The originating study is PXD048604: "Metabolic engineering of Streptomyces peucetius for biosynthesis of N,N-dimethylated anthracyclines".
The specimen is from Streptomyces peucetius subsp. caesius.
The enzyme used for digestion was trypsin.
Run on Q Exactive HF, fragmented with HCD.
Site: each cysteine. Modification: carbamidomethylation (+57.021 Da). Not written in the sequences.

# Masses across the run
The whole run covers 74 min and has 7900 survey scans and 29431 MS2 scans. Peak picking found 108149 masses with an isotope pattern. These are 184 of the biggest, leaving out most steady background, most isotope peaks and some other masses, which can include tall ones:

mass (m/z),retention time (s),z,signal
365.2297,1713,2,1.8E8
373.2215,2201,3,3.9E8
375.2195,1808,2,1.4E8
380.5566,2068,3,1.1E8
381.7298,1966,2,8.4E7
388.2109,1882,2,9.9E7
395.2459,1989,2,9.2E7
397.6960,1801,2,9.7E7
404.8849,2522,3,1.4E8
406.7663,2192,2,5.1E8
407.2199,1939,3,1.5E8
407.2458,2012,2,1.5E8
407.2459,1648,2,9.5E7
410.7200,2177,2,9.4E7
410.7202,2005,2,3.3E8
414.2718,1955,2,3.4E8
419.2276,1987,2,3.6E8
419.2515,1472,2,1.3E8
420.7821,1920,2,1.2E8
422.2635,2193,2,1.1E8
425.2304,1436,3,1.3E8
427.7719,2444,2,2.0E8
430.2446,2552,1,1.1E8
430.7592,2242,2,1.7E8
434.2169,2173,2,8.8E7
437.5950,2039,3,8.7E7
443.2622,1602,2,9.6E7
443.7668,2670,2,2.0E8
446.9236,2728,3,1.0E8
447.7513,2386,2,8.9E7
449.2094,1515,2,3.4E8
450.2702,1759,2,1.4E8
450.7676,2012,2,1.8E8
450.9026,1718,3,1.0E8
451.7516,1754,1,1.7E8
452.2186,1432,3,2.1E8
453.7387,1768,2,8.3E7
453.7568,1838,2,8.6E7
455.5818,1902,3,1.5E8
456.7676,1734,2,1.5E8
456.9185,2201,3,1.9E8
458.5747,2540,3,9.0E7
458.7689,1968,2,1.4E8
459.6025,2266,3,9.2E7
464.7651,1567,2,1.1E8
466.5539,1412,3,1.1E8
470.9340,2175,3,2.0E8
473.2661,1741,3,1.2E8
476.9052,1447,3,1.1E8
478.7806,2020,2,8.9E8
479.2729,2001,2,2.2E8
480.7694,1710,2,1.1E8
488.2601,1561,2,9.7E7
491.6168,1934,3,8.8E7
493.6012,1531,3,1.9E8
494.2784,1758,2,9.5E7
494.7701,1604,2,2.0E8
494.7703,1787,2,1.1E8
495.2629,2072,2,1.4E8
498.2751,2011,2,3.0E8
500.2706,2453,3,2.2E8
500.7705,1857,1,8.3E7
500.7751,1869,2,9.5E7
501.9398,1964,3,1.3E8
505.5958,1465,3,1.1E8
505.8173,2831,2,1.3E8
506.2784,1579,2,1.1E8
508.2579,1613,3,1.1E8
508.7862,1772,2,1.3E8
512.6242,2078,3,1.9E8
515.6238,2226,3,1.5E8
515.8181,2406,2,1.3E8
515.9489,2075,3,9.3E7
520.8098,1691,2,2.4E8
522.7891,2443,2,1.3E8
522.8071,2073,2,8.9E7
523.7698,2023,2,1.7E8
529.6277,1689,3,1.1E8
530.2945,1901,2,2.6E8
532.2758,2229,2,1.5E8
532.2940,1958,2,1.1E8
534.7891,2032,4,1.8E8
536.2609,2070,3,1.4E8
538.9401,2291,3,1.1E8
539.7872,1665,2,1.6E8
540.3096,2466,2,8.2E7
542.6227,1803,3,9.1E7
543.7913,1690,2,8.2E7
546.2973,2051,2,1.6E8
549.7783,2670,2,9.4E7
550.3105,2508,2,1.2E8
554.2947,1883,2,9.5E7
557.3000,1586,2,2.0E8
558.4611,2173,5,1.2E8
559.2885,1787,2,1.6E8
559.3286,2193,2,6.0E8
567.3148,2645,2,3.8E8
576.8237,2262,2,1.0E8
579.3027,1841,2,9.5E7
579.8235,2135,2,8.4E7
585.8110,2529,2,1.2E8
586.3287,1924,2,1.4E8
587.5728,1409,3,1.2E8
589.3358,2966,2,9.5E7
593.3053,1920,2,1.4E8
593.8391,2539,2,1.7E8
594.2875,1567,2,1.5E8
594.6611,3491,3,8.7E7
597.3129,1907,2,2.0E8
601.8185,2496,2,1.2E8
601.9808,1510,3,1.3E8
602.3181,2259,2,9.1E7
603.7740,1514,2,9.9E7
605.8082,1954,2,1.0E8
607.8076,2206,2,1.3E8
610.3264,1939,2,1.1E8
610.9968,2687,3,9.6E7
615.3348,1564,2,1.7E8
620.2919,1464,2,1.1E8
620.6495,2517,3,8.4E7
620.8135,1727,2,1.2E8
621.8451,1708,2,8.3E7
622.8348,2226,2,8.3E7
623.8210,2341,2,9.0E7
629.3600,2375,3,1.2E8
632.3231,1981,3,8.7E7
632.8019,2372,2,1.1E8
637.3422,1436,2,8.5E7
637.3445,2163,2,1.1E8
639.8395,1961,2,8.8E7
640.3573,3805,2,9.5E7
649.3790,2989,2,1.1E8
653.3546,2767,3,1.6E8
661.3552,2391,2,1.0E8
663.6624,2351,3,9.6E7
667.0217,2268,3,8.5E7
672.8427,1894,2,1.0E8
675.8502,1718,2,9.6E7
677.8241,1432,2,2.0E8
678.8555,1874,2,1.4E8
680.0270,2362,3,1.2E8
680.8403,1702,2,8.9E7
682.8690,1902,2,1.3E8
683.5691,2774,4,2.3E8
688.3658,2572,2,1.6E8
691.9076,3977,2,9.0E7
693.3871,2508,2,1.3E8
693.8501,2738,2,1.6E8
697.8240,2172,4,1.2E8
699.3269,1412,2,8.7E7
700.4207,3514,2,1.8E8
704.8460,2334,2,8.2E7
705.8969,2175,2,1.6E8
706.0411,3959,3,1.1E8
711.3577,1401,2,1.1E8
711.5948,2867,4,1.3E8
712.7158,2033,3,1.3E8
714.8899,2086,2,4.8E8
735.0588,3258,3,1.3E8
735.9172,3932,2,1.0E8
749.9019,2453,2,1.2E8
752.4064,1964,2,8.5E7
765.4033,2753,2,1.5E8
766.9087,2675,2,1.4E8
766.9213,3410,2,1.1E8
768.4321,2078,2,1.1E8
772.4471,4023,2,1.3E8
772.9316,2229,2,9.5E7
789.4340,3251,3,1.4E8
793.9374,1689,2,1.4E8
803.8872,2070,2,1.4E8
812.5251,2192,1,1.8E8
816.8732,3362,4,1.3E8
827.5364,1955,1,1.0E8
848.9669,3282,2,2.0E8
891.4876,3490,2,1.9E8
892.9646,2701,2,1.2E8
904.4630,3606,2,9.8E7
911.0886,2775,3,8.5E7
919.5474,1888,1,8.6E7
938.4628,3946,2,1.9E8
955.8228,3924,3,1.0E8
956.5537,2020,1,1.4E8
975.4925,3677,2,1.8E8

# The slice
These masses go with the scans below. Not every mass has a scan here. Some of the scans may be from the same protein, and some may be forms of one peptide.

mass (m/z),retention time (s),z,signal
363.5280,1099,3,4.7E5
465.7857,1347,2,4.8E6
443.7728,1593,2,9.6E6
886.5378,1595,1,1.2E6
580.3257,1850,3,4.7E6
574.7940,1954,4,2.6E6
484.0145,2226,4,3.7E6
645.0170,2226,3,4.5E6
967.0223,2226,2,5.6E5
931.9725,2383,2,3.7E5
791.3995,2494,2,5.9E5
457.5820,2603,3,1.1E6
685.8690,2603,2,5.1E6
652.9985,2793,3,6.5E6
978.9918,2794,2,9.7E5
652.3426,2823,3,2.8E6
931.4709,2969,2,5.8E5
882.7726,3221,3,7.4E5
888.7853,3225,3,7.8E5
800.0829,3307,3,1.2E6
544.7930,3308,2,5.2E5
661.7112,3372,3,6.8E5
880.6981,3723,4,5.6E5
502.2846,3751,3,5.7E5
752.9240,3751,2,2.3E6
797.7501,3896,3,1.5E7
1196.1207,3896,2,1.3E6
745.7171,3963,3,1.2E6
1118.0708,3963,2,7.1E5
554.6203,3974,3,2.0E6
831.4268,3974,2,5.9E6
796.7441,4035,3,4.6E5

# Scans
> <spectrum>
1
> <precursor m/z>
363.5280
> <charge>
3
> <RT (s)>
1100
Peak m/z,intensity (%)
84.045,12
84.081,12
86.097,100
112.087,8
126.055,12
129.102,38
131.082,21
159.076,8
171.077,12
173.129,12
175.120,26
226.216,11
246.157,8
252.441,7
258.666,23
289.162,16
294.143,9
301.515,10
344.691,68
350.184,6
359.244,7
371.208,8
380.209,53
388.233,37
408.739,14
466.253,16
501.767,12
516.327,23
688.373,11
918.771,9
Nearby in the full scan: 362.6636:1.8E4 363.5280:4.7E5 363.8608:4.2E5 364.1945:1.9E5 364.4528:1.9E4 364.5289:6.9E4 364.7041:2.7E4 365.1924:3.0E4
Marked peaks:
mz,ion
175.12,y1+ +R
289.16,y2+ +N
388.23,y3+ +V
516.33,y4+ +K
258.67,y4++
688.37,y6+ +GD
344.69,y6++
380.21,y7++ +A
371.21,y3-NH3+
84.05,imm. E-H2O
84.08,imm. K-NH3
86.10,imm. L/I
112.09,imm. R-NH3
Peptide call: ESLAGDKVNR 99%
Protein: Homoserine dehydrogenase (OGH68_24980, A0ABY6IKF8)

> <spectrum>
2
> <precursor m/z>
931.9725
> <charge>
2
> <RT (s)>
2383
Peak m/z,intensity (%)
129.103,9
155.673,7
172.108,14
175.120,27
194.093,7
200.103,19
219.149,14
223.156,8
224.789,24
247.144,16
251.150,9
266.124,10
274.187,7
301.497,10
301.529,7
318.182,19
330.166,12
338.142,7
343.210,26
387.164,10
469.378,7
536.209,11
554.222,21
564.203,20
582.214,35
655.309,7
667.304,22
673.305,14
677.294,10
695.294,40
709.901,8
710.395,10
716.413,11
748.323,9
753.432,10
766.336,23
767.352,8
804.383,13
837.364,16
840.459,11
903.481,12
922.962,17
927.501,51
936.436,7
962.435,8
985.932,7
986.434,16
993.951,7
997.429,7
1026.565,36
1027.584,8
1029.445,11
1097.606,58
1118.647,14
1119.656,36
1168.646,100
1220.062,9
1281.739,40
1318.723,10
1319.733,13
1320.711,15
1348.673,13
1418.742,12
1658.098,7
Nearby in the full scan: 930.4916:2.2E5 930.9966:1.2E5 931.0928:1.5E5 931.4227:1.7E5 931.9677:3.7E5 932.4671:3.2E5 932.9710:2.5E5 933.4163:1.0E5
Marked peaks:
mz,ion
175.12,y1+ +R
753.43,y7+
840.46,y8+ +S
927.50,y9+ +S
1026.57,y10+ +V
1097.61,y11+ +A
1168.65,y12+ +A
1281.74,y13+ +L
709.90,y14++ +H
582.21,b5+
695.29,b6+ +L
766.34,b7+ +A
837.36,b8+ +A
936.44,b9+ +V
564.20,b5-H2O+
677.29,b6-H2O+
748.32,b7-H2O+
554.22,a5+
667.30,a6+
922.96,precursor-H2O++
223.16,internal-HL-CO
251.15,internal-HL
338.14,internal-AEH
Peptide call: EDAEHLAAVSSGLHSLAR 99%
Protein: Roadblock/LC7 domain-containing protein (OGH68_34595, A0ABY6IGF1)

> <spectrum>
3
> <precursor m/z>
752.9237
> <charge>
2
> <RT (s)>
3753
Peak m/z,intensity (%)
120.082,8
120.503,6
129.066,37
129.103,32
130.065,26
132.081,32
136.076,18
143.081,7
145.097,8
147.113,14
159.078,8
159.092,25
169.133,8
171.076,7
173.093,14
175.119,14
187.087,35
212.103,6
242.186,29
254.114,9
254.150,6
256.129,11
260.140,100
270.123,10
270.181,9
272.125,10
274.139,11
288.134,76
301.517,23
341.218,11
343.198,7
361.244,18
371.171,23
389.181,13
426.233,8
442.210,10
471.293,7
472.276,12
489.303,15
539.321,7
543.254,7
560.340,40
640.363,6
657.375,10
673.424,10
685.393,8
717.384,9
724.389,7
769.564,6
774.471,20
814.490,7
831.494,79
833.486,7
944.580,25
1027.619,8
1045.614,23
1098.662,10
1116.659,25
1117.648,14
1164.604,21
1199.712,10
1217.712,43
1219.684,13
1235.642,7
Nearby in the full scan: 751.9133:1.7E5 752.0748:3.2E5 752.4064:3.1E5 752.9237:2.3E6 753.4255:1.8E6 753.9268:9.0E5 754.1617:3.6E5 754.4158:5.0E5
Marked peaks:
mz,ion
147.11,y1+ +K
361.24,y3+ +TL
489.30,y4+ +Q
560.34,y5+ +A
673.42,y6+ +I
774.47,y7+ +T
831.49,y8+ +G
944.58,y9+ +L
1116.66,y11+ +AT
1217.71,y12+ +T
288.13,b2+ +TW
389.18,b3+ +T
129.10,y1-H2O+
242.19,y2-H2O+
471.29,y4-H2O+
472.28,y4-NH3+
1027.62,y10-H2O+
270.12,b2-H2O+
371.17,b3-H2O+
442.21,b4-H2O+
543.25,b5-H2O+
260.14,a2+
145.10,internal-TA-CO
159.08,internal-GT
173.09,internal-TA
256.13,internal-TAT-H2O
274.14,internal-TAT
343.20,internal-QTL
159.09,imm. W
Peptide call: TWTATLGTIAQTLK 99%

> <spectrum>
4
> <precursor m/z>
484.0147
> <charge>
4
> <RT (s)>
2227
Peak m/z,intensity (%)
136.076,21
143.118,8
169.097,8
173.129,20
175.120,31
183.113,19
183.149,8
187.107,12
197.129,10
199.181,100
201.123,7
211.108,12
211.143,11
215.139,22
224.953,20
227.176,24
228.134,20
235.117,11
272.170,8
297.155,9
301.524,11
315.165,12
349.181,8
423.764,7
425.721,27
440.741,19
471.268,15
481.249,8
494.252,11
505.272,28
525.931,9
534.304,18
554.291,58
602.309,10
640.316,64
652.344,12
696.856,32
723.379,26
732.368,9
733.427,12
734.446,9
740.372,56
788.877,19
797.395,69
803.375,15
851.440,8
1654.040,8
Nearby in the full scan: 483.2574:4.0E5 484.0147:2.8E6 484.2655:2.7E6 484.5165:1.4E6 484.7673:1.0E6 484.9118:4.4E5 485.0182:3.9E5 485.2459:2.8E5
Marked peaks:
mz,ion
175.12,y1+ +R
534.30,y4+ +PVY
425.72,y6++ +CR
554.29,y8++ +KE
640.32,y10++ +GD
696.86,y11++ +L
740.37,y12++ +S
797.40,y13++ +N
227.18,b2+ +IL
788.88,y13-NH3++
199.18,a2+
173.13,internal-SL-CO
183.11,internal-SL-H2O
197.13,internal-PV
201.12,internal-SL
228.13,internal-LN
297.16,internal-LNS-H2O
315.17,internal-LNS
136.08,imm. Y
Peptide call: ILLNSLGDKECRPVYR 99%

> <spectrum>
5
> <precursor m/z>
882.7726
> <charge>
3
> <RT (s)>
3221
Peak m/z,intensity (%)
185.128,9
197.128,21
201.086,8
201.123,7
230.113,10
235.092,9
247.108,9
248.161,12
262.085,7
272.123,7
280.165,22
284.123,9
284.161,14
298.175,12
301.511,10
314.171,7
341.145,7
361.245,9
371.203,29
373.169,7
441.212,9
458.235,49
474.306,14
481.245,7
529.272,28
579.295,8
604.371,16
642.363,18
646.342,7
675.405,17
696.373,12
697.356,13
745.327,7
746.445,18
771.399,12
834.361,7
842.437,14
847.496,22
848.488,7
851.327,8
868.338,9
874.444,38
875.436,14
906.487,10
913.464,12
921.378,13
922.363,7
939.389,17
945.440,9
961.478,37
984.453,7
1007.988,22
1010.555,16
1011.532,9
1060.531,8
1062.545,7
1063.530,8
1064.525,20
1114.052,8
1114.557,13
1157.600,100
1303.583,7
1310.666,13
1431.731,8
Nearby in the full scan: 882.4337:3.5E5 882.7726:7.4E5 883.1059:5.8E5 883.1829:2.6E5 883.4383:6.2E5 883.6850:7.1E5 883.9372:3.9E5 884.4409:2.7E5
Marked peaks:
mz,ion
474.31,y4+
646.34,y6+ +GD
874.44,y8+ +PM
961.48,y9+ +S
481.25,y9++
1060.53,y10+ +V
1157.60,y11+ +P
579.30,y11++
185.13,b2+ +LA
314.17,b3+ +E
697.36,b8+
984.45,b11+ +ESA
230.11,internal-ATG
272.12,internal-AEA
284.12,internal-PGE
284.16,internal-PVS
341.15,internal-GPGE
373.17,internal-AEAT
Peptide call: LAEATGPGESAYTQLPVSPMGDVVTR 90%
Protein: Homoserine dehydrogenase (OGH68_24980, A0ABY6IKF8)

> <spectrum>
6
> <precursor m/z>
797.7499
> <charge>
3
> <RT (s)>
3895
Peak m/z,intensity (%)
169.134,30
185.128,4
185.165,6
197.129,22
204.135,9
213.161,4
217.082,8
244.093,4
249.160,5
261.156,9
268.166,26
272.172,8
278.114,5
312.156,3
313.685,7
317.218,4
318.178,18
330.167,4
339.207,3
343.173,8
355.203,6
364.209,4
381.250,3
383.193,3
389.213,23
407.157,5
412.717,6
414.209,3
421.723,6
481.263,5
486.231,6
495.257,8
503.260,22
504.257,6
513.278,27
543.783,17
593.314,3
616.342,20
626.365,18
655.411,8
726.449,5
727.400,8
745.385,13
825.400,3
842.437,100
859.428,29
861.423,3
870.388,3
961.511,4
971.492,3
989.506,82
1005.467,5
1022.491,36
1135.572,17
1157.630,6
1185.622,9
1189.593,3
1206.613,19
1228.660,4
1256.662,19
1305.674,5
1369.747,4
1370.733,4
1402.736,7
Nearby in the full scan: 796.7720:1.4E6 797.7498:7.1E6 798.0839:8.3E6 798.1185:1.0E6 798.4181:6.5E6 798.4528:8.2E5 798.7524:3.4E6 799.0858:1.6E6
Marked peaks:
mz,ion
204.14,y2+ +GK
261.16,y3+ +G
318.18,y4+ +G
389.21,y5+ +A
503.26,y6+ +N
616.34,y7+ +L
745.39,y8+ +E
859.43,y9+ +N
1022.49,y10+ +Y
1135.57,y11+ +L
1206.61,y12+ +A
1305.67,y13+ +V
1402.74,y14+ +P
343.17,b3+ +RAD
414.21,b4+ +A
513.28,b5+ +V
626.37,b6+ +I
313.69,b6++
364.21,b7++ +T
842.44,b8+ +D
421.72,b8++
989.51,b9+ +F
495.26,b9++
543.78,b10++ +P
1185.62,b11+ +V
593.31,b11++
1256.66,b12+ +A
1369.75,b13+ +L
486.23,y6-NH3+
1005.47,y10-NH3+
1189.59,y12-NH3+
355.20,b7-H2O++
412.72,b8-H2O++
971.49,b9-H2O+
961.51,a9+
1157.63,a11+
169.13,internal-PV-CO
185.13,internal-AL
185.17,internal-VI-CO
197.13,internal-PV
213.16,internal-VI
217.08,internal-TD
244.09,internal-NE
268.17,internal-PVA
278.11,internal-YN
312.16,internal-ITD-H2O
330.17,internal-ITD
381.25,internal-PVAL
407.16,internal-YNE
Peptide call: RADAVITDFPVALYNELNAGGGK 99%
Protein: ABC transporter substrate-binding protein (OGH68_24620, A0ABY6IDS4)

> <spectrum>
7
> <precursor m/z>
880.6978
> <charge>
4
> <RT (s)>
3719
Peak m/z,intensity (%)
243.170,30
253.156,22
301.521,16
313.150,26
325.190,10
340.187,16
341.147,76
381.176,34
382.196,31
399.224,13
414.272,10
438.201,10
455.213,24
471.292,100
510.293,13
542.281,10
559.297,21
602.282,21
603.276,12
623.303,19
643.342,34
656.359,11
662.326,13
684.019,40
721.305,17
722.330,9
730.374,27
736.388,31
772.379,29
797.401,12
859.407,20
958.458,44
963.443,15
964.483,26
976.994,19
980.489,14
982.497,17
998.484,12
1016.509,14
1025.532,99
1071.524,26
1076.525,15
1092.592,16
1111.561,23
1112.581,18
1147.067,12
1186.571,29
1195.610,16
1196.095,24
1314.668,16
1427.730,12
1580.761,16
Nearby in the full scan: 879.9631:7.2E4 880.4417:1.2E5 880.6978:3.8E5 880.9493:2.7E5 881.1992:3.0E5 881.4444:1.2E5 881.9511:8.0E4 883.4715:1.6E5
Marked peaks: no ion series assigned
Peptide call: none found

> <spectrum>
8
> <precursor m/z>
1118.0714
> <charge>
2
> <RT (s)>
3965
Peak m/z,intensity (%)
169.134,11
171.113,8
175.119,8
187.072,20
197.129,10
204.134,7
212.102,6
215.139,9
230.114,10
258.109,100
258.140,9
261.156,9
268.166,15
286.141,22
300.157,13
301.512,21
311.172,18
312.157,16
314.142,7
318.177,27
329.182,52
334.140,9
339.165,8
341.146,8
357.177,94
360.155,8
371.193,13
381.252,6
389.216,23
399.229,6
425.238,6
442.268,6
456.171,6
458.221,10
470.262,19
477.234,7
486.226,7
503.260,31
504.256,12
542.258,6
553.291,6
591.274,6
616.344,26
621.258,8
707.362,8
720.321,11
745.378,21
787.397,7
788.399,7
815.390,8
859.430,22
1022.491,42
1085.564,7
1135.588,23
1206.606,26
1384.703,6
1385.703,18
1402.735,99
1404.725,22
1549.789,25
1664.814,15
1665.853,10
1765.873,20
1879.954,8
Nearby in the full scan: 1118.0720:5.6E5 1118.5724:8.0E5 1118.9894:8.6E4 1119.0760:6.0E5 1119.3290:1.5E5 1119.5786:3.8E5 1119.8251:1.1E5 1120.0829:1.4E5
Relative to scan 6, the neutral mass is about 156.10 Da lighter. The peaks in common include scan 6's y6+, y7+, y8+, y9+, y10+, y11+, y12+ and y14+. Shifted by that mass: that scan's b3+ to 187.07 (b2+ here), b4+ to 258.11 (b3+ here), b5+ to 357.18 (b4+ here), b6+ to 470.26 (b5+ here).
Marked peaks:
mz,ion
204.13,y2+ +GK
261.16,y3+ +G
318.18,y4+ +G
389.22,y5+ +A
503.26,y6+ +N
616.34,y7+ +L
745.38,y8+ +E
859.43,y9+ +N
1022.49,y10+ +Y
1135.59,y11+ +L
1206.61,y12+ +A
1402.74,y14+ +PV
1549.79,y15+ +F
1664.81,y16+ +D
1765.87,y17+ +T
187.07,b2+ +AD
258.11,b3+ +A
357.18,b4+ +V
470.26,b5+ +I
486.23,y6-NH3+
1385.70,y14-NH3+
339.17,b4-H2O+
815.39,b8-H2O+
230.11,a3+
329.18,a4+
442.27,a5+
169.13,internal-PV-CO
171.11,internal-AV
197.13,internal-PV
215.14,internal-IT
268.17,internal-PVA
286.14,internal-DAV
360.16,internal-DFP
381.25,internal-PVAL
477.23,internal-ITDF
Peptide call: ADAVITDFPVALYNELNAGGGK 99%
Protein: ABC transporter substrate-binding protein (OGH68_24620, A0ABY6IDS4)

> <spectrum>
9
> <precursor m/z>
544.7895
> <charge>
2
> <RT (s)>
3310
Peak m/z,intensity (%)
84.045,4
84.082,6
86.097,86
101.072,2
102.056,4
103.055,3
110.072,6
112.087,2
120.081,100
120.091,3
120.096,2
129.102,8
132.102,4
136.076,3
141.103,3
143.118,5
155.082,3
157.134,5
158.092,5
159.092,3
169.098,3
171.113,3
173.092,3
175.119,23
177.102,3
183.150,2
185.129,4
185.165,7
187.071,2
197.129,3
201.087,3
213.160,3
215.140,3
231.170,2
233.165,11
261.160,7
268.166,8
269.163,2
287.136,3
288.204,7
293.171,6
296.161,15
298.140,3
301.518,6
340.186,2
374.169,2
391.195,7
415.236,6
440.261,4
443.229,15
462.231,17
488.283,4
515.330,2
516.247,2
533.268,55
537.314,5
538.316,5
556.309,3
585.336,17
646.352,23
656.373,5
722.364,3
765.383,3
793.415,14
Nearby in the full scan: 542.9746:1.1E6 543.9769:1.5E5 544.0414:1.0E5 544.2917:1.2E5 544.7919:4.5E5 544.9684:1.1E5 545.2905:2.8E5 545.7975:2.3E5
Marked peaks:
mz,ion
175.12,y1+ +R
391.20,y3+ +SE
462.23,y4+ +A
533.27,y5+ +A
646.35,y6+ +L
793.42,y7+ +F
296.16,b3+ +[Gln->pyro-Glu]-QAI
443.23,b4+ +F
556.31,b5+ +L
158.09,y1-NH3+
287.14,y2-NH3+
374.17,y3-NH3+
516.25,y5-NH3+
84.05,a1+
155.08,a2+
268.17,a3+
415.24,a4+
157.13,internal-AI-CO
185.13,internal-AI
233.17,internal-IF-CO
261.16,internal-IF
86.10,imm. L/I
101.07,imm. Q
102.06,imm. E
112.09,imm. R-NH3
120.08,imm. F
Peptide call: [Gln->pyro-Glu]-QAIFLAASER 99%

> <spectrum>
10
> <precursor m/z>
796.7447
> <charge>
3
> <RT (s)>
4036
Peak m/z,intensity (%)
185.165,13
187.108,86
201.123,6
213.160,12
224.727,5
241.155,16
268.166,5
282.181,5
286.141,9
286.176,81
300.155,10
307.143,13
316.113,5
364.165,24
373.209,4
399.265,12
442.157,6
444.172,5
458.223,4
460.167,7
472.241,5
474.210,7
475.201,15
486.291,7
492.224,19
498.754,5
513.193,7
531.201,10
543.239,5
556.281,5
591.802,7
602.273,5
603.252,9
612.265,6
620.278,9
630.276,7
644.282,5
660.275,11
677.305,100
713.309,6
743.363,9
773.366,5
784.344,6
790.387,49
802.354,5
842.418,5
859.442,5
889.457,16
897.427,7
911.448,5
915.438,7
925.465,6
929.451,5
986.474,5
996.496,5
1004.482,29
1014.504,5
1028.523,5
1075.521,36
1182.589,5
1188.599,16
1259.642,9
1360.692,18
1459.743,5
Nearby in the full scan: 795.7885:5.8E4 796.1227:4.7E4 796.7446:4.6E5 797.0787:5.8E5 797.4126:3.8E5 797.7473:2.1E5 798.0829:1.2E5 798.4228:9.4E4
Marked peaks:
mz,ion
859.44,y7+
1259.64,y11+
1360.69,y12+ +T
1459.74,y13+ +V
929.45,b8+
1028.52,b9+ +V
842.42,y7-NH3+
743.36,b6-H2O+
911.45,b8-H2O+
Peptide call: VCPQIYAPVTLTADGVWEGRR 55%; none of these 45%

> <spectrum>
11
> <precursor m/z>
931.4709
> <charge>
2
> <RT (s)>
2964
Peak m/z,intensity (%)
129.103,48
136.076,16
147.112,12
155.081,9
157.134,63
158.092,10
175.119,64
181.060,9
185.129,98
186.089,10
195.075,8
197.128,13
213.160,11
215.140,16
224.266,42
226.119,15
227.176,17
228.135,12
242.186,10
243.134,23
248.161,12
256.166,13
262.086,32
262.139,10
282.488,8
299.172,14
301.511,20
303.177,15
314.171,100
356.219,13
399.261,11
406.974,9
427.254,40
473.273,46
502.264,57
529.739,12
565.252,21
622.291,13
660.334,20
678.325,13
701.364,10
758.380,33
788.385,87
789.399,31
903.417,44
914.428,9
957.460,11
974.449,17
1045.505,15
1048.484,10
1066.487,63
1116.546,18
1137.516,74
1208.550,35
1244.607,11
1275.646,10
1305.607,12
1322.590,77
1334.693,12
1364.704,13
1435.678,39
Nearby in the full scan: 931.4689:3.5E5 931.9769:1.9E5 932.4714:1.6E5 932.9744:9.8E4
Marked peaks:
mz,ion
175.12,y1+ +R
502.26,y4+ +PTE
660.33,y6+ +GT
788.39,y8+ +GA
903.42,y9+ +D
1066.49,y10+ +Y
1137.52,y11+ +A
1208.55,y12+ +A
1322.59,y13+ +N
1435.68,y14+ +L
185.13,b2+ +AL
314.17,b3+ +E
427.25,b4+ +I
158.09,y1-NH3+
1048.48,y10-H2O+
157.13,a2+
399.26,a4+
186.09,internal-NA
215.14,internal-LE-CO
227.18,internal-IL
228.14,internal-LN
243.13,internal-LE
299.17,internal-LNA
356.22,internal-LEI
136.08,imm. Y
Peptide call: ALEILNAAYDGAGTPTER 99%

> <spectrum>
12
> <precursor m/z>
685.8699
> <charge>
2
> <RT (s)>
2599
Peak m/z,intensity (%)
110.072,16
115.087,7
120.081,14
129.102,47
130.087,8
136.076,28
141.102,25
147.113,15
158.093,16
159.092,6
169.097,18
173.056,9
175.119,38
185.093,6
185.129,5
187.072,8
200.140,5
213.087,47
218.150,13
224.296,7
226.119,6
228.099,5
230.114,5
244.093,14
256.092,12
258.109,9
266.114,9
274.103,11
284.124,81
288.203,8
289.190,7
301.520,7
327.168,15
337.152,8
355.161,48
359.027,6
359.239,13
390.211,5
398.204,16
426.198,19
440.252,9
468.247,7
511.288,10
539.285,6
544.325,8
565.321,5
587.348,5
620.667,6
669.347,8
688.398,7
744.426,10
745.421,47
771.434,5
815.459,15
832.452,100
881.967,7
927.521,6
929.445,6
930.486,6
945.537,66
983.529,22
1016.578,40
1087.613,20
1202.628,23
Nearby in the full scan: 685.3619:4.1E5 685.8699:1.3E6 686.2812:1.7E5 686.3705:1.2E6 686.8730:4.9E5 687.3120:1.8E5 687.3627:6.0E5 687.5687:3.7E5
Marked peaks:
mz,ion
175.12,y1+ +R
288.20,y2+ +L
359.24,y3+ +A
587.35,y5+ +VE
688.40,y6+ +T
745.42,y7+ +G
832.45,y8+ +S
945.54,y9+ +L
1016.58,y10+ +A
1087.61,y11+ +A
1202.63,y12+ +D
169.10,b2+ +AP
284.12,b3+ +D
355.16,b4+ +A
426.20,b5+ +A
539.29,b6+ +L
158.09,y1-NH3+
927.52,y9-H2O+
266.11,b3-H2O+
337.15,b4-H2O+
141.10,a2+
327.17,a4+
398.20,a5+
511.29,a6+
185.09,internal-PD-CO
185.13,internal-AL
187.07,internal-DA
213.09,internal-PD
258.11,internal-DAA
468.25,internal-PDAAL
Peptide call: APDAALSGTVEALR 99%
Protein: Homoserine dehydrogenase (OGH68_24980, A0ABY6IKF8)

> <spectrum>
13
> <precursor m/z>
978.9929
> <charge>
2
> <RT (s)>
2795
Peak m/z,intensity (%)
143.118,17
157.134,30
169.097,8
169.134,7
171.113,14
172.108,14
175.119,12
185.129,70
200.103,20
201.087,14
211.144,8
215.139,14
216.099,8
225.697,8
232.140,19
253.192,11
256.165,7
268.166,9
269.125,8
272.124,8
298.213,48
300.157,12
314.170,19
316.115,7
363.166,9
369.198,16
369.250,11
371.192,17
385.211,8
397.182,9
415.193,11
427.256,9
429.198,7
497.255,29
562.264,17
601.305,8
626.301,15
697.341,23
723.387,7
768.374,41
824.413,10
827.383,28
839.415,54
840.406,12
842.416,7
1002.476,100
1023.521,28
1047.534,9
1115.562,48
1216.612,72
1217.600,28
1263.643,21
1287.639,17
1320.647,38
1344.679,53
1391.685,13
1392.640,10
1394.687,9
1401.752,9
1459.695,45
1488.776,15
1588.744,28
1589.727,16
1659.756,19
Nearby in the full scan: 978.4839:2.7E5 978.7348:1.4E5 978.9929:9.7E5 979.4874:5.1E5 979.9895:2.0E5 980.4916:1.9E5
Marked peaks:
mz,ion
175.12,y1+ +R
232.14,y2+ +G
369.20,y3+ +H
497.26,y4+ +Q
626.30,y5+ +E
697.34,y6+ +A
768.37,y7+ +A
839.42,y8+ +A
1002.48,y9+ +Y
1115.56,y10+ +L
1216.61,y11+ +T
1287.64,y12+ +A
1344.68,y13+ +G
1459.70,y14+ +D
1588.74,y15+ +E
1659.76,y16+ +A
185.13,b2+ +AL
298.21,b3+ +L
369.25,b4+ +A
842.42,b9+
824.41,b9-H2O+
157.13,a2+
201.09,internal-AE
215.14,internal-TL
272.12,internal-AAE
314.17,internal-LAE
316.12,internal-AED
427.26,internal-LLAE
429.20,internal-LAED
Peptide call: ALLAEDGATLYAAAEQHGR 99%
Protein: Homoserine dehydrogenase (OGH68_24980, A0ABY6IKF8)
Likely also present: AVEAVSGALLEQAKDVETK [z=2] - b2+ 171.11, b3+ 300.16, b4+ 371.19, y9+ 1047.53, y13+ 1401.75

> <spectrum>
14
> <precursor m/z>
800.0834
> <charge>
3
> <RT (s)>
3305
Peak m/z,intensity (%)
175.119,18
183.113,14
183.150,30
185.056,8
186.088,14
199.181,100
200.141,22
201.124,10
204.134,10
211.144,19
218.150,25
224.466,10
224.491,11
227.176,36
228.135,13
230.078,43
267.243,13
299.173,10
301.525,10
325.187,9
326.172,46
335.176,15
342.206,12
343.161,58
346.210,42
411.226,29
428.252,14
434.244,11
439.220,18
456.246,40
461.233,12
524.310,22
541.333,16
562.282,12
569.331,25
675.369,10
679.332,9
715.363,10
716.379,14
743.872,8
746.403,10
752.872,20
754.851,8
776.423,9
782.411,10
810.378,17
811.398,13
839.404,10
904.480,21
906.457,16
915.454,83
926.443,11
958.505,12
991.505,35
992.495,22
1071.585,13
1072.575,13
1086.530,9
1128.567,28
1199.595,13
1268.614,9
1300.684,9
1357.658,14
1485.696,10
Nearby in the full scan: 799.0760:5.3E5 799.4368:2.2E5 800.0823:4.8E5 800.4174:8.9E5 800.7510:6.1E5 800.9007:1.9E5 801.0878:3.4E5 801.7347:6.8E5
Marked peaks:
mz,ion
218.15,y2+ +AK
346.21,y4+ +GA
461.23,y5+ +D
562.28,y6+ +T
675.37,y7+ +L
746.40,y8+ +A
904.48,y10+ +GT
991.51,y11+ +S
1128.57,y12+ +H
1199.60,y13+ +A
1357.66,y15+ +GT
679.33,y15++
752.87,y16++ +F
810.38,y17++ +D
915.45,y19++ +PL
1086.53,y22++ +DNL
227.18,b2+ +LI
342.21,b3+ +D
456.25,b4+ +N
569.33,b5+ +L
200.14,y2-H2O+
201.12,y2-NH3+
743.87,y16-H2O++
906.46,y19-H2O++
439.22,b4-NH3+
199.18,a2+
428.25,a4+
541.33,a5+
183.15,internal-LP-CO
211.14,internal-LP
228.14,internal-NL
230.08,internal-DN
325.19,internal-NLP
326.17,internal-PLD
343.16,internal-IDN
Peptide call: LIDNLPLDFGTAHSGTALTDGAAK 99%

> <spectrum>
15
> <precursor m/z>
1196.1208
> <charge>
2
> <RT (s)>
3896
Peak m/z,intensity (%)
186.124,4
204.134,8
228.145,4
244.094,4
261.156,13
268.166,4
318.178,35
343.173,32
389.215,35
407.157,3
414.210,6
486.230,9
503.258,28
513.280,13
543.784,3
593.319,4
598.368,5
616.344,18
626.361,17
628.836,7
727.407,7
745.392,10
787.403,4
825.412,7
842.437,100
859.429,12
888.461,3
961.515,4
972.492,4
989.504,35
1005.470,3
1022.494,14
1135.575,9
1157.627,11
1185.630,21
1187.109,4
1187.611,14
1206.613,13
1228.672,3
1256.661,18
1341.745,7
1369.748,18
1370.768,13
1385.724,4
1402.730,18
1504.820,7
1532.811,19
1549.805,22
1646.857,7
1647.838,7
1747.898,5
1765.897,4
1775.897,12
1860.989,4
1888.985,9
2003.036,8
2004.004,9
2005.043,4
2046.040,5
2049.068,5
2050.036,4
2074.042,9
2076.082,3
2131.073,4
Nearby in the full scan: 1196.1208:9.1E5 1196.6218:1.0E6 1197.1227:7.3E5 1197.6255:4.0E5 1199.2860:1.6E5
Same neutral mass as scan 6, in a different charge state and at about the same time. Shared peaks include that scan's y6+, y7+, y8+, y9+, y10+, y11+, y12+ and y14+.
Marked peaks:
mz,ion
204.13,y2+ +GK
261.16,y3+ +G
318.18,y4+ +G
389.22,y5+ +A
503.26,y6+ +N
616.34,y7+ +L
745.39,y8+ +E
859.43,y9+ +N
1022.49,y10+ +Y
1135.58,y11+ +L
1206.61,y12+ +A
1402.73,y14+ +PV
1549.81,y15+ +F
2049.07,y20+
228.15,b2+ +RA
343.17,b3+ +D
414.21,b4+ +A
513.28,b5+ +V
626.36,b6+ +I
727.41,b7+ +T
842.44,b8+ +D
989.50,b9+ +F
1185.63,b11+ +PV
593.32,b11++
1256.66,b12+ +A
628.84,b12++
1369.75,b13+ +L
1532.81,b14+ +Y
1646.86,b15+ +N
1775.90,b16+ +E
888.46,b16++
1888.99,b17+ +L
2003.04,b18+ +N
2131.07,b20+ +AG
186.12,y2-H2O+
486.23,y6-NH3+
1005.47,y10-NH3+
825.41,b8-NH3+
598.37,a6+
961.52,a9+
1157.63,a11+
1228.67,a12+
1341.75,a13+
1504.82,a14+
1747.90,a16+
1860.99,a17+
1187.11,precursor-H2O++
1187.61,precursor-NH3++
244.09,internal-NE
268.17,internal-PVA
407.16,internal-YNE
Peptide call: RADAVITDFPVALYNELNAGGGK 99%
Protein: ABC transporter substrate-binding protein (OGH68_24620, A0ABY6IDS4)

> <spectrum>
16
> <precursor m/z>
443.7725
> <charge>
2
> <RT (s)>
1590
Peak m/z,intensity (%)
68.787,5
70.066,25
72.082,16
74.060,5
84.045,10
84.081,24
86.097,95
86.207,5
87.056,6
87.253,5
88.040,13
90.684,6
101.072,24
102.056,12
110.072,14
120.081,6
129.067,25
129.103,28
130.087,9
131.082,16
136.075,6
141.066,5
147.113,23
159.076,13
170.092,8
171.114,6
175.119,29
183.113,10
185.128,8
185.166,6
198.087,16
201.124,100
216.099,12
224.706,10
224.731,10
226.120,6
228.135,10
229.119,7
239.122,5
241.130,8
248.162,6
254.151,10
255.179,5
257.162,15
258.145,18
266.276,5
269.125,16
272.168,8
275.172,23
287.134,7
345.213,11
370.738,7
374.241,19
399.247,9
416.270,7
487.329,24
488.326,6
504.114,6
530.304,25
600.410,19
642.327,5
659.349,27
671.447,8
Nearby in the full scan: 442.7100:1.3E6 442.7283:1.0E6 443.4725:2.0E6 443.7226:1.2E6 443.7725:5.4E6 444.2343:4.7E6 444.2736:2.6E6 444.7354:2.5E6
Marked peaks:
mz,ion
147.11,y1+ +K
275.17,y2+ +Q
374.24,y3+ +V
487.33,y4+ +L
600.41,y5+ +I
671.45,y6+ +A
129.07,b2+ +AG
216.10,b3+ +S
287.13,b4+ +A
129.10,y1-H2O+
130.09,y1-NH3+
257.16,y2-H2O+
258.15,y2-NH3+
370.74,y7-H2O++
399.25,y8-H2O++
198.09,b3-H2O+
269.13,b4-H2O+
101.07,a2+
72.08,imm. V
84.05,imm. Q-NH3
84.08,imm. K-NH3
86.10,imm. L/I
Peptide call: AGSAILVQK 99%
Protein: ABC transporter substrate-binding protein (OGH68_24620, A0ABY6IDS4)

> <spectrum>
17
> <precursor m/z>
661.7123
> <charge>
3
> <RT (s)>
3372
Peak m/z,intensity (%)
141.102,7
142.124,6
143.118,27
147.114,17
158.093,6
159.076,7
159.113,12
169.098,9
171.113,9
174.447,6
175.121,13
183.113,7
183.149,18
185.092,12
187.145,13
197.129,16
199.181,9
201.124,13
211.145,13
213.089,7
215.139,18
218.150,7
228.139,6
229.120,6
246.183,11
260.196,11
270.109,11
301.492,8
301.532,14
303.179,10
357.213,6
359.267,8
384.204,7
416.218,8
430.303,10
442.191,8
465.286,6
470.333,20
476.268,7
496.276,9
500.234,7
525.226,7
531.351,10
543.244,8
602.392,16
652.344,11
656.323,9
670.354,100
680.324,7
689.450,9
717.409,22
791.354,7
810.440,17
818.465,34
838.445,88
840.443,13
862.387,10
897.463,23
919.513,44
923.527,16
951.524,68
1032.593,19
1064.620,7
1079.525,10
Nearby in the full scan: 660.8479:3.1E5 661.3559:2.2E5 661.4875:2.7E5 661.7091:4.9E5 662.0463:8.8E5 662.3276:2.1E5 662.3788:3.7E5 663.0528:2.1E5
Marked peaks:
mz,ion
147.11,y1+ +K
246.18,y2+ +V
359.27,y3+ +L
430.30,y4+ +A
531.35,y5+ +T
602.39,y6+ +A
717.41,y7+ +D
818.47,y8+ +T
919.51,y9+ +T
1032.59,y10+ +I
670.35,b6+
384.20,b7++ +P
838.45,b8+ +A
951.52,b9+ +L
476.27,b9++
1064.62,b10+ +I
652.34,b6-H2O+
141.10,internal-PA-CO
143.12,internal-GI-CO
169.10,internal-PA
171.11,internal-GI
185.09,internal-DP-CO
187.15,internal-IT-CO
197.13,internal-IT-H2O
201.12,internal-ID-CO
213.09,internal-DP
215.14,internal-IT
229.12,internal-ID
357.21,internal-ATAL
Peptide call: VREGIDPALITTDATALVK 99%
Protein: Homoserine dehydrogenase (OGH68_24980, A0ABY6IKF8)

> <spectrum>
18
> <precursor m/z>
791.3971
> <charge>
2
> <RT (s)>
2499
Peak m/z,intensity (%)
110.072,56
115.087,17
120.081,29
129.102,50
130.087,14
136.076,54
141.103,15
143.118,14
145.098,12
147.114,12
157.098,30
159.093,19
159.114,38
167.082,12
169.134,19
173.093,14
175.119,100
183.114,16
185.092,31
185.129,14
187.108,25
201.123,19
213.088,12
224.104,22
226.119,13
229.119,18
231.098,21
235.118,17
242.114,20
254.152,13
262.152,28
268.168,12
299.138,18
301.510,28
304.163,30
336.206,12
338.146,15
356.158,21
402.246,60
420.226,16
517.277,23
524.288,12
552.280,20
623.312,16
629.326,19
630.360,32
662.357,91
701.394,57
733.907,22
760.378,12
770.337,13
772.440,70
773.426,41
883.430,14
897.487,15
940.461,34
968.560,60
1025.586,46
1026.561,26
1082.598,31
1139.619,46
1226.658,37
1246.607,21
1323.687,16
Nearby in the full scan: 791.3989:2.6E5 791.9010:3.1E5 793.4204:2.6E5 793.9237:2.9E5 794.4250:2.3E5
Marked peaks:
mz,ion
175.12,y1+ +R
402.25,y4+ +AGV
517.28,y5+ +D
630.36,y6+ +L
701.39,y7+ +A
772.44,y8+ +A
968.56,y10+ +PV
1025.59,y11+ +G
1082.60,y12+ +G
1139.62,y13+ +G
1226.66,y14+ +S
1323.69,y15+ +P
662.36,y15++
231.10,a2+
224.10,internal-PSG-H2O
242.11,internal-PSG
254.15,internal-GPV
268.17,internal-PVA
299.14,internal-PSGG
356.16,internal-PSGGG
Peptide call: EEPSGGGPVAALDAGVR 99%

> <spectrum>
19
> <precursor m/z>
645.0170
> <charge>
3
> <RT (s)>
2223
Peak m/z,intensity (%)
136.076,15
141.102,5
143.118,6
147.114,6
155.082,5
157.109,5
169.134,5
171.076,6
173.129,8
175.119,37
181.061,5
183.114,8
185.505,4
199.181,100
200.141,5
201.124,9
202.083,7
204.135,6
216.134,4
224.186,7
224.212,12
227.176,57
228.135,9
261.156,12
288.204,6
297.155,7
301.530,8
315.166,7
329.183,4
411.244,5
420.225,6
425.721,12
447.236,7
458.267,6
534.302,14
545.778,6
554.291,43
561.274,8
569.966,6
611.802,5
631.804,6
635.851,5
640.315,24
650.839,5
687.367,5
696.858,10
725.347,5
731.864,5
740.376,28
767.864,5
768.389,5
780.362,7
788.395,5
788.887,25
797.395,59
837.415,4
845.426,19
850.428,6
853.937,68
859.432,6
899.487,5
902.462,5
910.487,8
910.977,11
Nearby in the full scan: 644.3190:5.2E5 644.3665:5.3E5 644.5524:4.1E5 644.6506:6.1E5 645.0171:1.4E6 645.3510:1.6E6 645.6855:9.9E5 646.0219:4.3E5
Same neutral mass as scan 4, in a different charge state and at about the same time. The peaks in common include that scan's y1+, y4+, y6++, y8++, y10++, y11++, y12++ and y13++.
Marked peaks:
mz,ion
175.12,y1+ +R
534.30,y4+ +PVY
425.72,y6++ +CR
554.29,y8++ +KE
611.80,y9++ +D
640.32,y10++ +G
696.86,y11++ +L
740.38,y12++ +S
797.40,y13++ +N
853.94,y14++ +L
910.49,y15++ +L
227.18,b2+ +IL
157.11,y1-H2O+
420.23,y3-NH3+
545.78,y8-NH3++
631.80,y10-NH3++
731.86,y12-NH3++
788.40,y13-H2O++
788.89,y13-NH3++
845.43,y14-NH3++
199.18,a2+
173.13,internal-SL-CO
183.11,internal-SL-H2O
200.14,internal-LN-CO
201.12,internal-SL
202.08,internal-NS
228.14,internal-LN
297.16,internal-LNS-H2O
315.17,internal-LNS
136.08,imm. Y
Peptide call: ILLNSLGDKECRPVYR 99%

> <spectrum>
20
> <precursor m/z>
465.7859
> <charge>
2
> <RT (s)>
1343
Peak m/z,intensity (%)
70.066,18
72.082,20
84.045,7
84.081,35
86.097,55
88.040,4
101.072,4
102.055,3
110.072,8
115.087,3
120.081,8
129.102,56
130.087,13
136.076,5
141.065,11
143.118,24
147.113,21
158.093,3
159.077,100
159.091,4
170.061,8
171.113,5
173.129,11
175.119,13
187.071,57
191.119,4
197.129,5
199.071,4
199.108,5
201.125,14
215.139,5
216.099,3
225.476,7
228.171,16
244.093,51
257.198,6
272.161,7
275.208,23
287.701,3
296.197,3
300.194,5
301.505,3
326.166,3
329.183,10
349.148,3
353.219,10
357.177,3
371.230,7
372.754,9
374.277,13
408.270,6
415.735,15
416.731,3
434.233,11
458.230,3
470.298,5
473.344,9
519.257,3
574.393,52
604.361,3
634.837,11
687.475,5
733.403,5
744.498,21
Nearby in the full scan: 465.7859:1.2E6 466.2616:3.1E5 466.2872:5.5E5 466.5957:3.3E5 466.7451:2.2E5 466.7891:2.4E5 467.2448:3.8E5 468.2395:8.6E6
Marked peaks:
mz,ion
147.11,y1+ +K
275.21,y2+ +K
374.28,y3+ +V
473.34,y4+ +V
574.39,y5+ +T
287.70,y5++
687.48,y6+ +I
744.50,y7+ +G
372.75,y7++
408.27,y8++ +A
187.07,b2+ +DA
244.09,b3+ +G
357.18,b4+ +I
129.10,y1-H2O+
130.09,y1-NH3+
257.20,y2-H2O+
88.04,a1+
159.08,a2+
216.10,a3+
329.18,a4+
143.12,internal-GI-CO
171.11,internal-GI
173.13,internal-TV-CO
197.13,internal-IT-H2O
201.13,internal-TV
215.14,internal-IT
228.17,internal-VK
272.16,internal-GIT
300.19,internal-TVV
371.23,internal-GITV
72.08,imm. V
84.08,imm. K-NH3
86.10,imm. L/I
Peptide call: DAGITVVKK 99%

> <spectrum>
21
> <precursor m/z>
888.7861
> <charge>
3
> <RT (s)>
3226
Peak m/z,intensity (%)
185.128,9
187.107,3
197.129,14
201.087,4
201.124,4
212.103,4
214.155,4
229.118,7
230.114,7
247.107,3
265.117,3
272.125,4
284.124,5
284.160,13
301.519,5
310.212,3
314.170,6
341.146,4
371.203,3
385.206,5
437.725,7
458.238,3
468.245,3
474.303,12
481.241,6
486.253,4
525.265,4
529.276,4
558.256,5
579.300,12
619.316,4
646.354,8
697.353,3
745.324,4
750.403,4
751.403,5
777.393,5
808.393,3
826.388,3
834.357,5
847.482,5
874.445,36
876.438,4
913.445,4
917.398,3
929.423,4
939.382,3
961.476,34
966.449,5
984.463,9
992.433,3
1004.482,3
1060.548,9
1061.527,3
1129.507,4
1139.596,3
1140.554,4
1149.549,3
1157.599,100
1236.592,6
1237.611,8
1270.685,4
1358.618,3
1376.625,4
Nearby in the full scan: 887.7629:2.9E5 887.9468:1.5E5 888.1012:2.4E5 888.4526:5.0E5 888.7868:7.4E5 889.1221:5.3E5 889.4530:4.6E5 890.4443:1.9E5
Marked peaks:
mz,ion
474.30,y4+
646.35,y6+ +GD
777.39,y7+ +M
874.45,y8+ +P
437.73,y8++
961.48,y9+ +S
481.24,y9++
1060.55,y10+ +V
1157.60,y11+ +P
579.30,y11++
1270.69,y12+ +L
750.40,y14++ +TQ
185.13,b2+ +LA
314.17,b3+ +E
385.21,b4+ +A
486.25,b5+ +T
929.42,b10+
1139.60,y11-H2O+
468.25,b5-H2O+
525.27,b6-H2O+
187.11,internal-VS
197.13,internal-PV
201.09,internal-AE
201.12,internal-VT
212.10,internal-TQ-H2O
230.11,internal-TQ
247.11,internal-YT-H2O
265.12,internal-YT
272.13,internal-AEA
284.16,internal-PVS
310.21,internal-LPV
Peptide call: LAEATGP[Oxidation]GESAYTQLPVSPMGDVVTR selected as M+2 90%
Protein: Homoserine dehydrogenase (OGH68_24980, A0ABY6IKF8)

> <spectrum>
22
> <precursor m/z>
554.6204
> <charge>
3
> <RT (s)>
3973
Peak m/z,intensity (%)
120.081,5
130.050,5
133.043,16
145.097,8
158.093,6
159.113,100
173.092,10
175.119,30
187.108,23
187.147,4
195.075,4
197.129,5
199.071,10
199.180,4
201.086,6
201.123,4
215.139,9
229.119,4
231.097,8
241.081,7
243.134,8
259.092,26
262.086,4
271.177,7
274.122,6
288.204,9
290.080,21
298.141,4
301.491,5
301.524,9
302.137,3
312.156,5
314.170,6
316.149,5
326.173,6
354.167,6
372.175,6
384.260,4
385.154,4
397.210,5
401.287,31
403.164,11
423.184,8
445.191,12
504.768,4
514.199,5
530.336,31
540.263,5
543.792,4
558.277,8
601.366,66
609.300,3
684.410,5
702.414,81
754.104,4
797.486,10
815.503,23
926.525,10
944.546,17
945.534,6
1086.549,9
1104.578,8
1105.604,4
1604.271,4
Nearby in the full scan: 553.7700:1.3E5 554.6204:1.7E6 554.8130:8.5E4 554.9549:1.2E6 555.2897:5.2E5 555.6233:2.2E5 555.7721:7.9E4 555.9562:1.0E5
Marked peaks:
mz,ion
175.12,y1+ +R
288.20,y2+ +L
401.29,y3+ +L
530.34,y4+ +E
601.37,y5+ +A
702.41,y6+ +T
815.50,y7+ +L
944.55,y8+ +E
1104.58,y9+ +C
187.11,b2+ +SV
316.15,b3+ +E
445.19,b4+ +E
558.28,b5+ +L
158.09,y1-NH3+
271.18,y2-NH3+
384.26,y3-NH3+
684.41,y6-H2O+
797.49,y7-H2O+
926.53,y8-H2O+
1086.55,y9-H2O+
543.79,y9-H2O++
298.14,b3-H2O+
540.26,b5-H2O+
159.11,a2+
145.10,internal-TA-CO
173.09,internal-TA
197.13,internal-LT-H2O
201.09,internal-AE
201.12,internal-VE-CO
215.14,internal-LT
229.12,internal-VE
231.10,internal-EE-CO
241.08,internal-EE-H2O
243.13,internal-EL
259.09,internal-EE
262.09,internal-CE-CO
274.12,internal-LC
290.08,internal-CE
302.14,internal-TAE
314.17,internal-AEL
354.17,internal-EEL-H2O
372.18,internal-EEL
385.15,internal-ELC-H2O
403.16,internal-ELC
133.04,imm. C(cam)
Peptide call: SVEELCELTAELLR 99%

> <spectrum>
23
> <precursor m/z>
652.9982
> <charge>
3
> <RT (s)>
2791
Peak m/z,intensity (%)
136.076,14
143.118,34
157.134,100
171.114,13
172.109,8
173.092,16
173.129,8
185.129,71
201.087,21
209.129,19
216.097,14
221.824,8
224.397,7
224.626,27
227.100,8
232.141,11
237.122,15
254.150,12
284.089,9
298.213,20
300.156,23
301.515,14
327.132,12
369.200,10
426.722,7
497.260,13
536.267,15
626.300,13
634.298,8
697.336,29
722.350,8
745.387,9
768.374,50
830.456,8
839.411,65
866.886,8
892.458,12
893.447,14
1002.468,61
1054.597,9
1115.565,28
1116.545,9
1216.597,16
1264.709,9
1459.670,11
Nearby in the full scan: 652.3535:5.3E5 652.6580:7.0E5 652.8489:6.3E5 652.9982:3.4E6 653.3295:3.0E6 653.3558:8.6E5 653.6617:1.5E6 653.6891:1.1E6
Same neutral mass as scan 13, at another charge and at about the same time. Recurring here: scan 13's y4+, y5+, y6+, y7+, y8+, y9+, y10+ and y11+.
Marked peaks:
mz,ion
232.14,y2+ +GR
369.20,y3+ +H
497.26,y4+ +Q
626.30,y5+ +E
697.34,y6+ +A
768.37,y7+ +A
839.41,y8+ +A
1002.47,y9+ +Y
1115.57,y10+ +L
1216.60,y11+ +T
185.13,b2+ +AL
298.21,b3+ +L
157.13,a2+
173.09,internal-AT
201.09,internal-AE
136.08,imm. Y
Peptide call: ALLAEDGATLYAAAEQHGR 99%
Protein: Homoserine dehydrogenase (OGH68_24980, A0ABY6IKF8)

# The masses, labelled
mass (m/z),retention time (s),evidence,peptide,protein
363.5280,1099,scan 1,ESLAGDKVNR,Homoserine dehydrogenase (A0ABY6IKF8)
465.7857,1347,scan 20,DAGITVVKK,-
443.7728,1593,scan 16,AGSAILVQK,ABC transporter substrate-binding protein (A0ABY6IDS4)
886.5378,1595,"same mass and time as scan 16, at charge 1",AGSAILVQK,ABC transporter substrate-binding protein (A0ABY6IDS4)
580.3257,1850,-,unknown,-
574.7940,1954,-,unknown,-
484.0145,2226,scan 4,ILLNSLGDKECRPVYR,-
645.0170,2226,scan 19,ILLNSLGDKECRPVYR,-
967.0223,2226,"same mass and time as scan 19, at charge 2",ILLNSLGDKECRPVYR,-
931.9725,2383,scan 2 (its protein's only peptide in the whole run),EDAEHLAAVSSGLHSLAR,Roadblock/LC7 domain-containing protein (A0ABY6IGF1) (rests on one peptide)
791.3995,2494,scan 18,EEPSGGGPVAALDAGVR,-
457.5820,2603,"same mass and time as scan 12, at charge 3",APDAALSGTVEALR,Homoserine dehydrogenase (A0ABY6IKF8)
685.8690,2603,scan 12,APDAALSGTVEALR,Homoserine dehydrogenase (A0ABY6IKF8)
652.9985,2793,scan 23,ALLAEDGATLYAAAEQHGR,Homoserine dehydrogenase (A0ABY6IKF8)
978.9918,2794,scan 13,ALLAEDGATLYAAAEQHGR,Homoserine dehydrogenase (A0ABY6IKF8)
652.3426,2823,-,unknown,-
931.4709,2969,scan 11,ALEILNAAYDGAGTPTER,-
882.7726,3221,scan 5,LAEATGPGESAYTQLPVSPMGDVVTR,Homoserine dehydrogenase (A0ABY6IKF8)
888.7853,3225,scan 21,LAEATGP[Oxidation]GESAYTQLPVSPMGDVVTR selected as M+2,Homoserine dehydrogenase (A0ABY6IKF8)
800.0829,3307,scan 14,LIDNLPLDFGTAHSGTALTDGAAK,-
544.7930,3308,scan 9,[Gln->pyro-Glu]-QAIFLAASER,-
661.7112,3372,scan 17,VREGIDPALITTDATALVK,Homoserine dehydrogenase (A0ABY6IKF8)
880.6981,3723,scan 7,unknown,-
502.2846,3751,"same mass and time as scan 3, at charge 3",TWTATLGTIAQTLK,-
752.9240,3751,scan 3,TWTATLGTIAQTLK,-
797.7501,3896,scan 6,RADAVITDFPVALYNELNAGGGK,ABC transporter substrate-binding protein (A0ABY6IDS4)
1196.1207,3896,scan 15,RADAVITDFPVALYNELNAGGGK,ABC transporter substrate-binding protein (A0ABY6IDS4)
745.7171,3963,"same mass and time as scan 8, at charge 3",ADAVITDFPVALYNELNAGGGK,ABC transporter substrate-binding protein (A0ABY6IDS4)
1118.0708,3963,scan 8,ADAVITDFPVALYNELNAGGGK,ABC transporter substrate-binding protein (A0ABY6IDS4)
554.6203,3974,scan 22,SVEELCELTAELLR,-
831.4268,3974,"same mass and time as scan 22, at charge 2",SVEELCELTAELLR,-
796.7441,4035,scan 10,VCPQIYAPVTLTADGVWEGRR (uncertain),-

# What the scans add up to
- Scans 1, 5, 12, 13, 17, 21 and 23: 5 peptides of Homoserine dehydrogenase (OGH68_24980, A0ABY6IKF8). These scans cover residues 52-70, 107-125, 145-154, 325-350 and 399-412 of its 429 residues.
- Scans 6, 8, 15 and 16: 3 peptides of ABC transporter substrate-binding protein (OGH68_24620, A0ABY6IDS4). These scans cover residues 160-168 and 228-250 of its 315 residues.